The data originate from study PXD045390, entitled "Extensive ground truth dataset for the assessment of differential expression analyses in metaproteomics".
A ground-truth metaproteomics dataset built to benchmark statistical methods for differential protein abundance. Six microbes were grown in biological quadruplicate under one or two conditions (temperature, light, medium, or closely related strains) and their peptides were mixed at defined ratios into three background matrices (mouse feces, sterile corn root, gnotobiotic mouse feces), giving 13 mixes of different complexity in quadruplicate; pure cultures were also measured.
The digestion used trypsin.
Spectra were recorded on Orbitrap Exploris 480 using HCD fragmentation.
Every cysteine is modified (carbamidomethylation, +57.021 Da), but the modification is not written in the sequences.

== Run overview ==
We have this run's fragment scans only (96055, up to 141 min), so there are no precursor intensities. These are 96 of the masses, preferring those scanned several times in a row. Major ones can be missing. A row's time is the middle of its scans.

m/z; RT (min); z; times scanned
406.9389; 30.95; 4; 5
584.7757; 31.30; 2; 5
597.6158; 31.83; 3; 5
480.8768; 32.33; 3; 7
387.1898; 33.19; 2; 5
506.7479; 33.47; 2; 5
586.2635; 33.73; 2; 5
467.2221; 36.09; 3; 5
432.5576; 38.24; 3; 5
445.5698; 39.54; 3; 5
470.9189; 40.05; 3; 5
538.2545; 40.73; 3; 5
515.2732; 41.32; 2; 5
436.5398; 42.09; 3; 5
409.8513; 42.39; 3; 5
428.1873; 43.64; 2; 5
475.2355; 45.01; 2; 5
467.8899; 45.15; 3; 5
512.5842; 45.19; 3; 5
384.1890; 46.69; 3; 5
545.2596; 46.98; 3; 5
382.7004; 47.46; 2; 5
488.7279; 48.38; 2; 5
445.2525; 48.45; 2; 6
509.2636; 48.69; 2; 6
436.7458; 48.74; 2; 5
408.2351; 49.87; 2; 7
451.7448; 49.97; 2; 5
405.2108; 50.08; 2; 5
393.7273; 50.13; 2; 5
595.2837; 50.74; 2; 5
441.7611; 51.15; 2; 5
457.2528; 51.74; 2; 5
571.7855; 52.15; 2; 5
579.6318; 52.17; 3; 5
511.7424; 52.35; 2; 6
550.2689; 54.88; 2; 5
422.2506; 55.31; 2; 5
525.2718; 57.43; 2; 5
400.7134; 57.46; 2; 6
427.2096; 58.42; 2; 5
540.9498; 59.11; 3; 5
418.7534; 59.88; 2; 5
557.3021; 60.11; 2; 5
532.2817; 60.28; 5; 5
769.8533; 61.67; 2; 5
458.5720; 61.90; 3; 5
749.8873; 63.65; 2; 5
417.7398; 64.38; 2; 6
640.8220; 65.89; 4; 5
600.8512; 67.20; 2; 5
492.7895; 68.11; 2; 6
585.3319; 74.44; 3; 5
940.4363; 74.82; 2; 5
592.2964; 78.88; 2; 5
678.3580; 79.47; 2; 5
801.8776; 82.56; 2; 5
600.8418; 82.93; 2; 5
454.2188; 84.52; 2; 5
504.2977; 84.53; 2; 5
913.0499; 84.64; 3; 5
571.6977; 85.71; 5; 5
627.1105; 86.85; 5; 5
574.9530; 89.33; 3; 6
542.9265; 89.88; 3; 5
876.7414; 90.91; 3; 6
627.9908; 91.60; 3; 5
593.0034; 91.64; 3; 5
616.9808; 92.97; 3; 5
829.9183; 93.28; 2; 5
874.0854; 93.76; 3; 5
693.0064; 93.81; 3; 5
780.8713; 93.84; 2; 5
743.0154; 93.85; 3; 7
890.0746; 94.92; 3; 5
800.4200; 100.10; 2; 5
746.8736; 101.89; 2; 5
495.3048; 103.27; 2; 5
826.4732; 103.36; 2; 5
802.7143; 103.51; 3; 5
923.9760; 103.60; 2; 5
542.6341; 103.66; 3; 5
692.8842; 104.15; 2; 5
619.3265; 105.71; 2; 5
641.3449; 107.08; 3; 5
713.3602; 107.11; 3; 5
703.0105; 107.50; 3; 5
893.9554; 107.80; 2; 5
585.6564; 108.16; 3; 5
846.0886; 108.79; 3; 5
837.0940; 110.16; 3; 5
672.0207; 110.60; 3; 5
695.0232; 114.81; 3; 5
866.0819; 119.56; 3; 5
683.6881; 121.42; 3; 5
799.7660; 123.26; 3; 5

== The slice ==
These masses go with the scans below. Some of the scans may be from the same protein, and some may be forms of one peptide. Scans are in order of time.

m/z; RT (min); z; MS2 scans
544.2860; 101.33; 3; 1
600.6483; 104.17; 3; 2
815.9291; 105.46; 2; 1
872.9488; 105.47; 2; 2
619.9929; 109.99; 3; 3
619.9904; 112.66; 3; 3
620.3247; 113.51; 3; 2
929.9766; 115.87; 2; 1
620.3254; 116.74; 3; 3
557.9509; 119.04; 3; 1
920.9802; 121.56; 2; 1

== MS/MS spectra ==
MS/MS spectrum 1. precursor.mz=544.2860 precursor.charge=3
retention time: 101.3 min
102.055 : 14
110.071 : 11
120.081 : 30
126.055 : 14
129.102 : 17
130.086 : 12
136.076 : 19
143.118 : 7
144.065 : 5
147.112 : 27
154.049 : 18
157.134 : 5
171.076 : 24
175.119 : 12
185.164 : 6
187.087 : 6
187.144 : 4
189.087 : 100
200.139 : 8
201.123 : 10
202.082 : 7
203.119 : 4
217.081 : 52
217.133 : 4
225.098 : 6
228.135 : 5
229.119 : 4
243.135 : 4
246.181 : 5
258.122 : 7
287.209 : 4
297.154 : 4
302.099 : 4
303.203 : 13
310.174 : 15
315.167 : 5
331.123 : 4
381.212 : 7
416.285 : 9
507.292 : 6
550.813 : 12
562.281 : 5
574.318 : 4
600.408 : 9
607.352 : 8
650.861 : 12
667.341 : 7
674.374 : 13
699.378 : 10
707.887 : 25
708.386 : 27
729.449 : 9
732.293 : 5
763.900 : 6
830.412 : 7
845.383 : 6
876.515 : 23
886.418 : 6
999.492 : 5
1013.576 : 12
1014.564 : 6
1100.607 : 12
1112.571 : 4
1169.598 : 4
Interpreted peaks: {"147.112": "y1", "246.181": "y2", "303.203": "y3", "416.285": "y4", "600.408": "y6", "729.449": "y7", "876.515": "y8", "1013.576": "y9", "507.292": "y9++", "1100.607": "y10", "550.813": "y10++", "607.352": "y11++", "650.861": "y12++", "707.887": "y13++", "217.081": "b2", "331.123": "b3", "129.102": "y1-H2O", "130.086": "y1-NH3", "699.378": "y13-NH3++", "763.900": "y14-NH3++", "189.087": "a2", "201.123": "int. SL", "202.082": "int. NS", "225.098": "int. SH", "297.154": "int. NSL-H2O", "315.167": "int. NSL", "102.055": "immonium E", "110.071": "immonium H", "120.081": "immonium F", "708.386": "y13++ iso1"}
Peptide: SENSLSHFEALLGVK
Confidence: near certain

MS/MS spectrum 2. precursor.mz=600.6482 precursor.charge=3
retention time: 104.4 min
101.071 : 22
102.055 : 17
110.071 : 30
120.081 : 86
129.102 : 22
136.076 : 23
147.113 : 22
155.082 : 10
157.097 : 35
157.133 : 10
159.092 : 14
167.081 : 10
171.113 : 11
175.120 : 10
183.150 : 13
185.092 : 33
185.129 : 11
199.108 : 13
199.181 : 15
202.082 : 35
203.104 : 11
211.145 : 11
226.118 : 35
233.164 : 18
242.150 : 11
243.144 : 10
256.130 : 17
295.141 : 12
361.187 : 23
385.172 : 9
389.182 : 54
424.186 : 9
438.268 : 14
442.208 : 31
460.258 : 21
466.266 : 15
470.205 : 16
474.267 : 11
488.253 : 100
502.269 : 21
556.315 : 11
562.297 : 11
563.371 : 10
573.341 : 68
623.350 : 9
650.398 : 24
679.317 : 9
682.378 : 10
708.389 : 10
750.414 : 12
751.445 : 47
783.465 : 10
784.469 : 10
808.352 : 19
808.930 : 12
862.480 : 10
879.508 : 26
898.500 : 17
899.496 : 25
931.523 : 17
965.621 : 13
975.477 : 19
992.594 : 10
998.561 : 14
Interpreted peaks: {"147.113": "y1", "563.371": "y4", "650.398": "y5", "751.445": "y6", "879.508": "y7", "992.594": "y8", "708.389": "y11++", "185.092": "b2", "256.130": "b3", "385.172": "b4", "679.317": "b6", "808.352": "b7", "129.102": "y1-H2O", "862.480": "y7-NH3", "167.081": "b2-H2O", "157.097": "a2", "424.186": "int. EFF", "101.071": "immonium Q", "102.055": "immonium E", "120.081": "immonium F"}
Peptide: SPAEFFELQTSFIRK
Confidence: likely
Runners-up: SPAEFFELQTSFLRK - long shot
I/L variants: identical fragment masses.

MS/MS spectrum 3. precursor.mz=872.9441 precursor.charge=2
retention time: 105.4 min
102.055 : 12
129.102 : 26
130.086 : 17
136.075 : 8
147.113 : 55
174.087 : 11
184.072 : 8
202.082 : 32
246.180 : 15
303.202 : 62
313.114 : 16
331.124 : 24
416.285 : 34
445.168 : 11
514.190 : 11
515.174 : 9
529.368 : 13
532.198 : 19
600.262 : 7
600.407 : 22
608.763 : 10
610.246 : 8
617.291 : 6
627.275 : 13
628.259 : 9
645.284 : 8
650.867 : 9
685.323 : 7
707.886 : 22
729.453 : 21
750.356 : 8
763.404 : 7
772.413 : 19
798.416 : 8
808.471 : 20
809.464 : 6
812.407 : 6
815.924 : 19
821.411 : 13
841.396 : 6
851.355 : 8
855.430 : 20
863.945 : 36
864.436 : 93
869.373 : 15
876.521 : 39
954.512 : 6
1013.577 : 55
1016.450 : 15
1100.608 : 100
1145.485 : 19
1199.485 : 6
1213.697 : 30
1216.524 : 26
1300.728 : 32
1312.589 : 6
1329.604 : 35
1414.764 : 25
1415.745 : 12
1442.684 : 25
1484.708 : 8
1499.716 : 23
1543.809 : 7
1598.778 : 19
Compared with scan 1, the neutral mass is about 114.04 Da heavier. Shared peaks include that scan's y4, y6, y7, y8, y9, y10, y12++ and y13++. Shifted by that mass: that scan's b2 to 331.124 (b3 here), b3 to 445.168 (b4 here).
Interpreted peaks: {"147.113": "y1", "246.180": "y2", "303.202": "y3", "416.285": "y4", "529.368": "y5", "600.407": "y6", "729.453": "y7", "876.521": "y8", "1013.577": "y9", "1100.608": "y10", "1213.697": "y11", "1300.728": "y12", "650.867": "y12++", "1414.764": "y13", "707.886": "y13++", "1543.809": "y14", "772.413": "y14++", "815.924": "y15++", "202.082": "b2", "331.124": "b3", "445.168": "b4", "532.198": "b5", "645.284": "b6", "869.373": "b8", "1016.450": "b9", "1145.485": "b10", "1216.524": "b11", "608.763": "b11++", "1329.604": "b12", "1442.684": "b13", "1499.716": "b14", "750.356": "b14++", "1598.778": "b15", "129.102": "y1-H2O", "130.086": "y1-NH3", "763.404": "y14-H2O++", "184.072": "b2-H2O", "313.114": "b3-H2O", "514.190": "b5-H2O", "515.174": "b5-NH3", "627.275": "b6-H2O", "628.259": "b6-NH3", "851.355": "b8-H2O", "1199.485": "b11-NH3", "1312.589": "b12-NH3", "174.087": "a2", "617.291": "a6", "863.945": "p-H2O++", "864.436": "p-NH3++", "102.055": "immonium E"}
Peptide: NSENSLSHFEALLGVK
Confidence: near certain

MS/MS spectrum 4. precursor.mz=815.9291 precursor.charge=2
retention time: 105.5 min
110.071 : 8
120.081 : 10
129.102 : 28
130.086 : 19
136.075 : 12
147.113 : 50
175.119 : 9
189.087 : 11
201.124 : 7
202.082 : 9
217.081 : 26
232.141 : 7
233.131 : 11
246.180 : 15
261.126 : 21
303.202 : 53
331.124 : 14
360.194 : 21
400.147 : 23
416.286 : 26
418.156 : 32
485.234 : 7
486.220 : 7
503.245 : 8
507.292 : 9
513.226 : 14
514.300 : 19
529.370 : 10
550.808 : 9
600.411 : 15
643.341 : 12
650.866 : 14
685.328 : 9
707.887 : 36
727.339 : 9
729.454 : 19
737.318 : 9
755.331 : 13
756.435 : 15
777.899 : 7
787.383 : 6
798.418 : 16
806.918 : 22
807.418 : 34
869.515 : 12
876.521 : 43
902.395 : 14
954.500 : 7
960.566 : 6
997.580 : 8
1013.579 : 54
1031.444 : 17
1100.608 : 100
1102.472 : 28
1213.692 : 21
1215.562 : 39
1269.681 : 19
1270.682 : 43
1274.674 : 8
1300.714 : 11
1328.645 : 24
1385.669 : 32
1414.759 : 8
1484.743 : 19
Same neutral mass as scan 1, in a different charge state, but 4 min later. Recurring here: that scan's y7, y8, y9, y9++, y10, y10++, y12++ and y13++.
Interpreted peaks: {"147.113": "y1", "246.180": "y2", "303.202": "y3", "416.286": "y4", "529.370": "y5", "600.411": "y6", "729.454": "y7", "876.521": "y8", "1013.579": "y9", "507.292": "y9++", "1100.608": "y10", "550.808": "y10++", "1213.692": "y11", "1300.714": "y12", "650.866": "y12++", "1414.759": "y13", "707.887": "y13++", "217.081": "b2", "331.124": "b3", "418.156": "b4", "755.331": "b7", "902.395": "b8", "1031.444": "b9", "1102.472": "b10", "1215.562": "b11", "1328.645": "b12", "1385.669": "b13", "1484.743": "b14", "129.102": "y1-H2O", "130.086": "y1-NH3", "400.147": "b4-H2O", "513.226": "b5-H2O", "737.318": "b7-H2O", "189.087": "a2", "727.339": "a7", "806.918": "p-H2O++", "807.418": "p-NH3++", "201.124": "int. SL", "202.082": "int. NS", "110.071": "immonium H", "120.081": "immonium F"}
Peptide: SENSLSHFEALLGVK
Confidence: near certain

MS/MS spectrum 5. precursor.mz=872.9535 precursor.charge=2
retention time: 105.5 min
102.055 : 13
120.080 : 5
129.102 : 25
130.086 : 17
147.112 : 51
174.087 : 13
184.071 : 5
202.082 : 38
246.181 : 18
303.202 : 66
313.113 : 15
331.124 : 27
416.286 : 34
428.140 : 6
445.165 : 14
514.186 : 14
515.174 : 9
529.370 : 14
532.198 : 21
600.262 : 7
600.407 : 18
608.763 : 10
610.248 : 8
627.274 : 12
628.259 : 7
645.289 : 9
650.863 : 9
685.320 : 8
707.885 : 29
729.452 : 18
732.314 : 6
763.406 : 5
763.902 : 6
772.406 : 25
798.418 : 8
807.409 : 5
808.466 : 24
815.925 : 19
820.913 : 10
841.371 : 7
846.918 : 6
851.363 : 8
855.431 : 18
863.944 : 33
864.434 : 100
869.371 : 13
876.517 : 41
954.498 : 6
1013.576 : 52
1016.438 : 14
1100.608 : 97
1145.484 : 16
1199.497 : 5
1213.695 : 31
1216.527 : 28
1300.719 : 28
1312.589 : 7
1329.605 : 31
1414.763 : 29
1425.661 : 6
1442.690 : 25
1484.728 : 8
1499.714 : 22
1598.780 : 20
Same precursor as scan 3 and at about the same time. Shared peaks include that scan's y10, y11, y12, y12++, y13, y13++, y14++ and y15++.
Interpreted peaks: {"147.112": "y1", "246.181": "y2", "303.202": "y3", "416.286": "y4", "529.370": "y5", "600.407": "y6", "729.452": "y7", "876.517": "y8", "1013.576": "y9", "1100.608": "y10", "1213.695": "y11", "1300.719": "y12", "650.863": "y12++", "1414.763": "y13", "707.885": "y13++", "772.406": "y14++", "815.925": "y15++", "202.082": "b2", "331.124": "b3", "445.165": "b4", "532.198": "b5", "645.289": "b6", "732.314": "b7", "869.371": "b8", "1016.438": "b9", "1145.484": "b10", "1216.527": "b11", "608.763": "b11++", "1329.605": "b12", "1442.690": "b13", "1499.714": "b14", "1598.780": "b15", "129.102": "y1-H2O", "130.086": "y1-NH3", "763.406": "y14-H2O++", "763.902": "y14-NH3++", "807.409": "y15-NH3++", "184.071": "b2-H2O", "313.113": "b3-H2O", "428.140": "b4-NH3", "514.186": "b5-H2O", "515.174": "b5-NH3", "627.274": "b6-H2O", "628.259": "b6-NH3", "851.363": "b8-H2O", "1199.497": "b11-NH3", "1312.589": "b12-NH3", "1425.661": "b13-NH3", "174.087": "a2", "863.944": "p-H2O++", "864.434": "p-NH3++", "102.055": "immonium E", "120.080": "immonium F"}
Peptide: NSENSLSHFEALLGVK
Confidence: very likely

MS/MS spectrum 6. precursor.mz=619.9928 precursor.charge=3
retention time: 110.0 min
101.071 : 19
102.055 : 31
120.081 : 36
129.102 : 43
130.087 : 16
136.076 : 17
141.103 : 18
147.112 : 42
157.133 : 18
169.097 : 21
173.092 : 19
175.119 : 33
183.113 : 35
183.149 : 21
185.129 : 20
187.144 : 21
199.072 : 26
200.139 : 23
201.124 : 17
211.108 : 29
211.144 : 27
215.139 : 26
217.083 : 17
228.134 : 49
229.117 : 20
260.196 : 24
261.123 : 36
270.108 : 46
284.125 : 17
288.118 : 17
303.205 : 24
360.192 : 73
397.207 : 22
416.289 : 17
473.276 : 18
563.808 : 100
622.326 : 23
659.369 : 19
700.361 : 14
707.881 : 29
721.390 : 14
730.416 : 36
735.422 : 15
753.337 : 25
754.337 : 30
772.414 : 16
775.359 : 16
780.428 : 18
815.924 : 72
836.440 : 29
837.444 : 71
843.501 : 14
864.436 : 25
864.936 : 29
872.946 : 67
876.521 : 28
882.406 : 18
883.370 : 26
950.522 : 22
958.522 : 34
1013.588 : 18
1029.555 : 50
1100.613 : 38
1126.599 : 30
Relative to scan 5, this peptide measures about 113.06 Da heavier. Shared peaks include that scan's y3, y4, y8, y9, y10, y13++, y14++ and y15++.
Interpreted peaks: {"147.112": "y1", "303.205": "y3", "416.289": "y4", "876.521": "y8", "1013.588": "y9", "1100.613": "y10", "707.881": "y13++", "772.414": "y14++", "815.924": "y15++", "872.946": "y16++", "228.134": "b2", "129.102": "y1-H2O", "130.087": "y1-NH3", "864.436": "y16-NH3++", "211.108": "b2-NH3", "200.139": "a2", "102.055": "immonium E", "120.081": "immonium F", "864.936": "y16-NH3++ iso1"}
Peptide: INSENSLSHFEALLGVK
Confidence: near certain
Probably mixed in: IPADLAELIER, charge 2, m/z 620.36; its peaks: y1 175.119, b2 211.144, b4 397.207, y5 659.369, y7 843.501, y8 958.522, y9 1029.555

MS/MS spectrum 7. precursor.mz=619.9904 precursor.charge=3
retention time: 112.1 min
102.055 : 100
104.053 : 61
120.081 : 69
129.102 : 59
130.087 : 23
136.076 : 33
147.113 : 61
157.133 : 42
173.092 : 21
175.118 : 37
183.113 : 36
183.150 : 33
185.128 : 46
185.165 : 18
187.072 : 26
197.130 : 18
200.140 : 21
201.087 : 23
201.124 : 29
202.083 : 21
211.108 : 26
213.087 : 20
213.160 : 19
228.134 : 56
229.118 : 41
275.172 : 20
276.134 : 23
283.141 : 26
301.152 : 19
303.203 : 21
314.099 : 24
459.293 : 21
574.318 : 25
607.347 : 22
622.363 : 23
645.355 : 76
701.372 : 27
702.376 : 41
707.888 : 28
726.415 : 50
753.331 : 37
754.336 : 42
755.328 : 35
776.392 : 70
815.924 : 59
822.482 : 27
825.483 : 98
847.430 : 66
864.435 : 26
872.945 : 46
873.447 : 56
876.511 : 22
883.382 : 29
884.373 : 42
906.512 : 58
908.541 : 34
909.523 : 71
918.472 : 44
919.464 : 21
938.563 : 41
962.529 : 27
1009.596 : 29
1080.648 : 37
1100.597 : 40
Same precursor as scan 6, but 2 min later. The peaks in common include scan 6's b2, y1, y3, y8, y10, y13++, y15++ and y16++.
Interpreted peaks: {"147.113": "y1", "303.203": "y3", "876.511": "y8", "1100.597": "y10", "607.347": "y11++", "707.888": "y13++", "815.924": "y15++", "872.945": "y16++", "228.134": "b2", "129.102": "y1-H2O", "130.087": "y1-NH3", "864.435": "y16-NH3++", "211.108": "b2-NH3", "847.430": "b16-H2O++", "200.140": "a2", "102.055": "immonium E", "120.081": "immonium F", "873.447": "y16++ iso1"}
Peptide: INSENSLSHFEALLGVK
Confidence: very likely
Probably mixed in: VIDREIVLAAMADAIQK, charge 3, m/z 619.35; its peaks: b2 213.160, y2 275.172, y4 459.293, y5 574.318, y6 645.355, b6 726.415, y7 776.392, b7 825.483, y9 918.472, b8 938.563, b9 1009.596

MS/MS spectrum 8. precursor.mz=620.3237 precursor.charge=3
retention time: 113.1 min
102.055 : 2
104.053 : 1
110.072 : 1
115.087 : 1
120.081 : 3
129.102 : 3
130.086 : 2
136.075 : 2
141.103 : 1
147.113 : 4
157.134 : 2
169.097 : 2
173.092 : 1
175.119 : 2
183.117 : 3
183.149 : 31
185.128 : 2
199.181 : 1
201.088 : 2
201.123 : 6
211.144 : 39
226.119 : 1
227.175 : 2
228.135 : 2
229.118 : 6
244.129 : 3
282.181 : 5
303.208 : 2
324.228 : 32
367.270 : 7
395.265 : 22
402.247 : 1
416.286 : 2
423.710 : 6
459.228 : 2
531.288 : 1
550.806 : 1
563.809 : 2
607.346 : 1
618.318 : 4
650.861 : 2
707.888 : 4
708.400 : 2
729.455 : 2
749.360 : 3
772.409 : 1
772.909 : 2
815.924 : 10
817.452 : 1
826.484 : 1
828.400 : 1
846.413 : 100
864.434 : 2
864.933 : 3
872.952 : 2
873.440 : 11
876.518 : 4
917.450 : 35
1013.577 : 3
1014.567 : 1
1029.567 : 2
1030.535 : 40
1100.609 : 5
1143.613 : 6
Against scan 6, this peptide measures about 0.99 Da heavier. The peaks in common include scan 6's y1, y4, y8, y9, y10, y13++, y14++ and y15++. Moved by the same mass, divided by the ion's charge: scan 6's y16++ to 873.440.
Interpreted peaks: {"147.113": "y1", "416.286": "y4", "729.455": "y7", "876.518": "y8", "1013.577": "y9", "1100.609": "y10", "550.806": "y10++", "607.346": "y11++", "650.861": "y12++", "707.888": "y13++", "772.409": "y14++", "815.924": "y15++", "873.440": "y16++", "229.118": "b2", "129.102": "y1-H2O", "130.086": "y1-NH3", "864.434": "y16-H2O++", "864.933": "y16-NH3++", "201.123": "a2", "102.055": "immonium E", "110.072": "immonium H", "120.081": "immonium F", "772.909": "y14++ iso1"}
Peptide: IN(deam)SENSLSHFEALLGVK
Confidence: near certain

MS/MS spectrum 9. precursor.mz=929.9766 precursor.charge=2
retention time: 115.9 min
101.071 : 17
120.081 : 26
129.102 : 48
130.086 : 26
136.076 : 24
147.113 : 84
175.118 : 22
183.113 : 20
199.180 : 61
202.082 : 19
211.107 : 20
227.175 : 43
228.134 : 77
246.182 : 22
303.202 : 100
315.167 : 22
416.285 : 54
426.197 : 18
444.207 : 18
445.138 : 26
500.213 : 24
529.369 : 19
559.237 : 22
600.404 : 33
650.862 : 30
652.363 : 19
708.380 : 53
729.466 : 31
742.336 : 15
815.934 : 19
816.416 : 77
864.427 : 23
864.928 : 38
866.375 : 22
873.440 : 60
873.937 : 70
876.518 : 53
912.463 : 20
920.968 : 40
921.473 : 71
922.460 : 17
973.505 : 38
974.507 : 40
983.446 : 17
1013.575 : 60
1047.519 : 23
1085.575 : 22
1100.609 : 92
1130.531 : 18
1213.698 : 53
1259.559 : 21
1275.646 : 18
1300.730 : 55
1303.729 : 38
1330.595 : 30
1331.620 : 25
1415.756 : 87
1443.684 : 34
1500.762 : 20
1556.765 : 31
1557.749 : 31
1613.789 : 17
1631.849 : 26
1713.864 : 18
The same neutral mass as scan 8, at another charge, but 3 min later. A modification may sit on another residue here, which would move the fragments between the two sites. Recurring here: scan 8's y1, y4, y8, y9, y10, y12++ and y16++.
Interpreted peaks: {"147.113": "y1", "246.182": "y2", "303.202": "y3", "416.285": "y4", "529.369": "y5", "600.404": "y6", "876.518": "y8", "1013.575": "y9", "1100.609": "y10", "1213.698": "y11", "1300.730": "y12", "650.862": "y12++", "1415.756": "y13", "708.380": "y13++", "1631.849": "y15", "816.416": "y15++", "873.440": "y16++", "228.134": "b2", "315.167": "b3", "444.207": "b4", "559.237": "b5", "983.446": "b9", "1130.531": "b10", "1259.559": "b11", "1330.595": "b12", "1443.684": "b13", "1556.765": "b14", "1613.789": "b15", "129.102": "y1-H2O", "130.086": "y1-NH3", "864.427": "y16-H2O++", "864.928": "y16-NH3++", "211.107": "b2-NH3", "426.197": "b4-H2O", "742.336": "b7-NH3", "920.968": "p-H2O++", "921.473": "p-NH3++", "199.180": "int. LL-CO", "202.082": "int. NS", "227.175": "int. LL", "120.081": "immonium F", "873.937": "y16++ iso1"}
Peptide: INSEN(deam)SLSHFEALLGVK
Confidence: near certain

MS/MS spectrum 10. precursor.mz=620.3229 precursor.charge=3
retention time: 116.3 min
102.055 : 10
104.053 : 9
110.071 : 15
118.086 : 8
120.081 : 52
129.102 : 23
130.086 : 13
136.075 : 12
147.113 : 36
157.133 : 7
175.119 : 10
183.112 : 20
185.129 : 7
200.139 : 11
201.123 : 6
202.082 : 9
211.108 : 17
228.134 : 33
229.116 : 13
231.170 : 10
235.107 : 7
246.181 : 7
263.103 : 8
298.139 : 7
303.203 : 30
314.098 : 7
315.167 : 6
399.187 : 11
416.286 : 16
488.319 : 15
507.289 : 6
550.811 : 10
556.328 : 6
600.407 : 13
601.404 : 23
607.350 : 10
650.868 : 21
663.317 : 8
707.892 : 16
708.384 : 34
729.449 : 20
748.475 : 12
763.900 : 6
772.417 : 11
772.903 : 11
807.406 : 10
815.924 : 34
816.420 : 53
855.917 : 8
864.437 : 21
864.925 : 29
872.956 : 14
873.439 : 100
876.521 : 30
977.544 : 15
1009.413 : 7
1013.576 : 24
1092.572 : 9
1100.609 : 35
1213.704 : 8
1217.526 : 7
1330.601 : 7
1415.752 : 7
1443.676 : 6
The same precursor as scan 8, but 3 min later. A modification may sit on another residue here, which would move the fragments between the two sites. Shared peaks include that scan's y7, y8, y9, y10, y10++, y11++, y12++ and y16++.
Interpreted peaks: {"147.113": "y1", "246.181": "y2", "303.203": "y3", "416.286": "y4", "600.407": "y6", "729.449": "y7", "876.521": "y8", "1013.576": "y9", "507.289": "y9++", "1100.609": "y10", "550.811": "y10++", "1213.704": "y11", "607.350": "y11++", "650.868": "y12++", "1415.752": "y13", "708.384": "y13++", "772.903": "y14++", "816.420": "y15++", "873.439": "y16++", "228.134": "b2", "315.167": "b3", "1330.601": "b12", "1443.676": "b13", "129.102": "y1-H2O", "130.086": "y1-NH3", "763.900": "y14-H2O++", "864.437": "y16-H2O++", "864.925": "y16-NH3++", "211.108": "b2-NH3", "298.139": "b3-NH3", "200.139": "a2", "157.133": "int. AL-CO", "183.112": "int. SL-H2O", "185.129": "int. AL", "201.123": "int. SL", "202.082": "int. NS", "102.055": "immonium E", "110.071": "immonium H", "120.081": "immonium F"}
Peptide: INSEN(deam)SLSHFEALLGVK
Confidence: near certain

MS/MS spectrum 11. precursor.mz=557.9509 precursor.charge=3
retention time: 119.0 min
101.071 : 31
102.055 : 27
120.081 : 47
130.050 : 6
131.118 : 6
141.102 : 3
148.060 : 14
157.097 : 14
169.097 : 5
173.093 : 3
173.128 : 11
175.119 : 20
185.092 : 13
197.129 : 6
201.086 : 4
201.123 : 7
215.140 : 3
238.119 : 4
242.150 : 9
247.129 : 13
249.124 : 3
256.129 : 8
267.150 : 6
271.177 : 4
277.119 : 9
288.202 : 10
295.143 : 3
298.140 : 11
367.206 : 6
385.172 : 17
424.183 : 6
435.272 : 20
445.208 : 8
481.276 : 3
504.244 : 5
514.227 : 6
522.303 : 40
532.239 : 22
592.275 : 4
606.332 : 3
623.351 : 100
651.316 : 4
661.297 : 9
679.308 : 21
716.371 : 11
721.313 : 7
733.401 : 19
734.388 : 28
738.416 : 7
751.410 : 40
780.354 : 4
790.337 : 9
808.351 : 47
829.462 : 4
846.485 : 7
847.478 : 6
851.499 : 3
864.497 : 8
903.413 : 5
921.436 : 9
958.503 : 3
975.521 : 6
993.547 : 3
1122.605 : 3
Interpreted peaks: {"175.119": "y1", "288.202": "y2", "435.272": "y3", "522.303": "y4", "623.351": "y5", "751.410": "y6", "864.497": "y7", "185.092": "b2", "256.129": "b3", "385.172": "b4", "532.239": "b5", "679.308": "b6", "808.351": "b7", "921.436": "b8", "271.177": "y2-NH3", "733.401": "y6-H2O", "734.388": "y6-NH3", "367.206": "y6-H2O++", "846.485": "y7-H2O", "975.521": "y8-H2O", "238.119": "b3-H2O", "514.227": "b5-H2O", "661.297": "b6-H2O", "790.337": "b7-H2O", "157.097": "a2", "504.244": "a5", "651.316": "a6", "780.354": "a7", "141.102": "int. PA-CO", "169.097": "int. PA", "173.093": "int. AE-CO", "201.086": "int. AE", "242.150": "int. LQ", "249.124": "int. EF-CO", "267.150": "int. FF-CO", "277.119": "int. EF", "295.143": "int. FF", "298.140": "int. PAE", "424.183": "int. EFF", "445.208": "int. PAEF", "592.275": "int. PAEFF", "101.071": "immonium Q", "102.055": "immonium E", "120.081": "immonium F"}
Peptide: SPAEFFELQTSFIR
Confidence: likely
Runners-up: SPAEFFELQTSFLR - long shot
I/L variants: identical fragment masses.

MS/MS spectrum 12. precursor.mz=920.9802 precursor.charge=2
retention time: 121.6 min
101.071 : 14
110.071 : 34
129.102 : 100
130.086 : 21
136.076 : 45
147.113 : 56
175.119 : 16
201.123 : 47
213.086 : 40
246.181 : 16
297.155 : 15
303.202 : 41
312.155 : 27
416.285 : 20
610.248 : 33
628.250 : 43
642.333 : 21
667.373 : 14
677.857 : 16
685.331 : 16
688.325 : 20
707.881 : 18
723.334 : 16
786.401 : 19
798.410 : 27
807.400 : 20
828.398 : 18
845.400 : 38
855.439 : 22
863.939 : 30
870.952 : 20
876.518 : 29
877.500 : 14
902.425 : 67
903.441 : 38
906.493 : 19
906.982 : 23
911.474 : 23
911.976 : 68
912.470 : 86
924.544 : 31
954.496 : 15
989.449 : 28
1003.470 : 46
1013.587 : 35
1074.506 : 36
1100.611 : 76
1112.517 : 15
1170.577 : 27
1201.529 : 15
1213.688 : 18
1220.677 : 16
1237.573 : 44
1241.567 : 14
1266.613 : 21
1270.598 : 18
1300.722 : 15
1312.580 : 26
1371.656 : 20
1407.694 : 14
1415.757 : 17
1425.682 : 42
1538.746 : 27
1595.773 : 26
Against scan 7, this peptide measures about 17.00 Da lighter. Shared peaks include scan 7's y1, y3, y8 and y10.
Interpreted peaks: {"147.113": "y1", "246.181": "y2", "303.202": "y3", "416.285": "y4", "876.518": "y8", "1013.587": "y9", "1100.611": "y10", "1213.688": "y11", "1300.722": "y12", "807.400": "y15++", "628.250": "b6", "1112.517": "b10", "1312.580": "b12", "1425.682": "b13", "1538.746": "b14", "1595.773": "b15", "129.102": "y1-H2O", "130.086": "y1-NH3", "798.410": "y15-H2O++", "855.439": "y16-H2O++", "297.155": "b3-H2O", "610.248": "b6-H2O", "723.334": "b7-H2O", "911.976": "p-H2O++", "912.470": "p-NH3++", "201.123": "int. SL", "110.071": "immonium H"}
Peptide: INSEN(-nh3)SLSHFEALLGVK
Confidence: likely

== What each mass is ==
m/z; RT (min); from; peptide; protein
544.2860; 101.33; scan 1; SENSLSHFEALLGVK; Phasin domain-containing protein (Q1ML89)
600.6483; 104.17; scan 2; SPAEFFELQTSFIRK (I or L uncertain); Phasin domain-containing protein (Q1ML89)
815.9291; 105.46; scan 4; SENSLSHFEALLGVK; Phasin domain-containing protein (Q1ML89)
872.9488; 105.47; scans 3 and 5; NSENSLSHFEALLGVK; Phasin domain-containing protein (Q1ML89)
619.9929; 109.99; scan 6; INSENSLSHFEALLGVK; Phasin domain-containing protein (Q1ML89)
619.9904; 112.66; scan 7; INSENSLSHFEALLGVK; Phasin domain-containing protein (Q1ML89)
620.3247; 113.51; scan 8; IN(deam)SENSLSHFEALLGVK; Phasin domain-containing protein (Q1ML89)
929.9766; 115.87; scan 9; INSEN(deam)SLSHFEALLGVK; Phasin domain-containing protein (Q1ML89)
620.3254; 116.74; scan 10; INSEN(deam)SLSHFEALLGVK; Phasin domain-containing protein (Q1ML89)
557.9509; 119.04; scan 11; SPAEFFELQTSFIR (I or L uncertain); Phasin domain-containing protein (Q1ML89)
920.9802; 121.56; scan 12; INSEN(-nh3)SLSHFEALLGVK (uncertain); Phasin domain-containing protein (Q1ML89), if the peptide is right

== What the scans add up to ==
- Scans 1, 2, 3, 4, 5, 6, 7, 8, 9, 10 and 11: 5 peptides of Phasin domain-containing protein (RL0770, Q1ML89, Rhizobium johnstonii). These scans cover residues 77-108 of its 149 residues. Scan 12 may belong here too.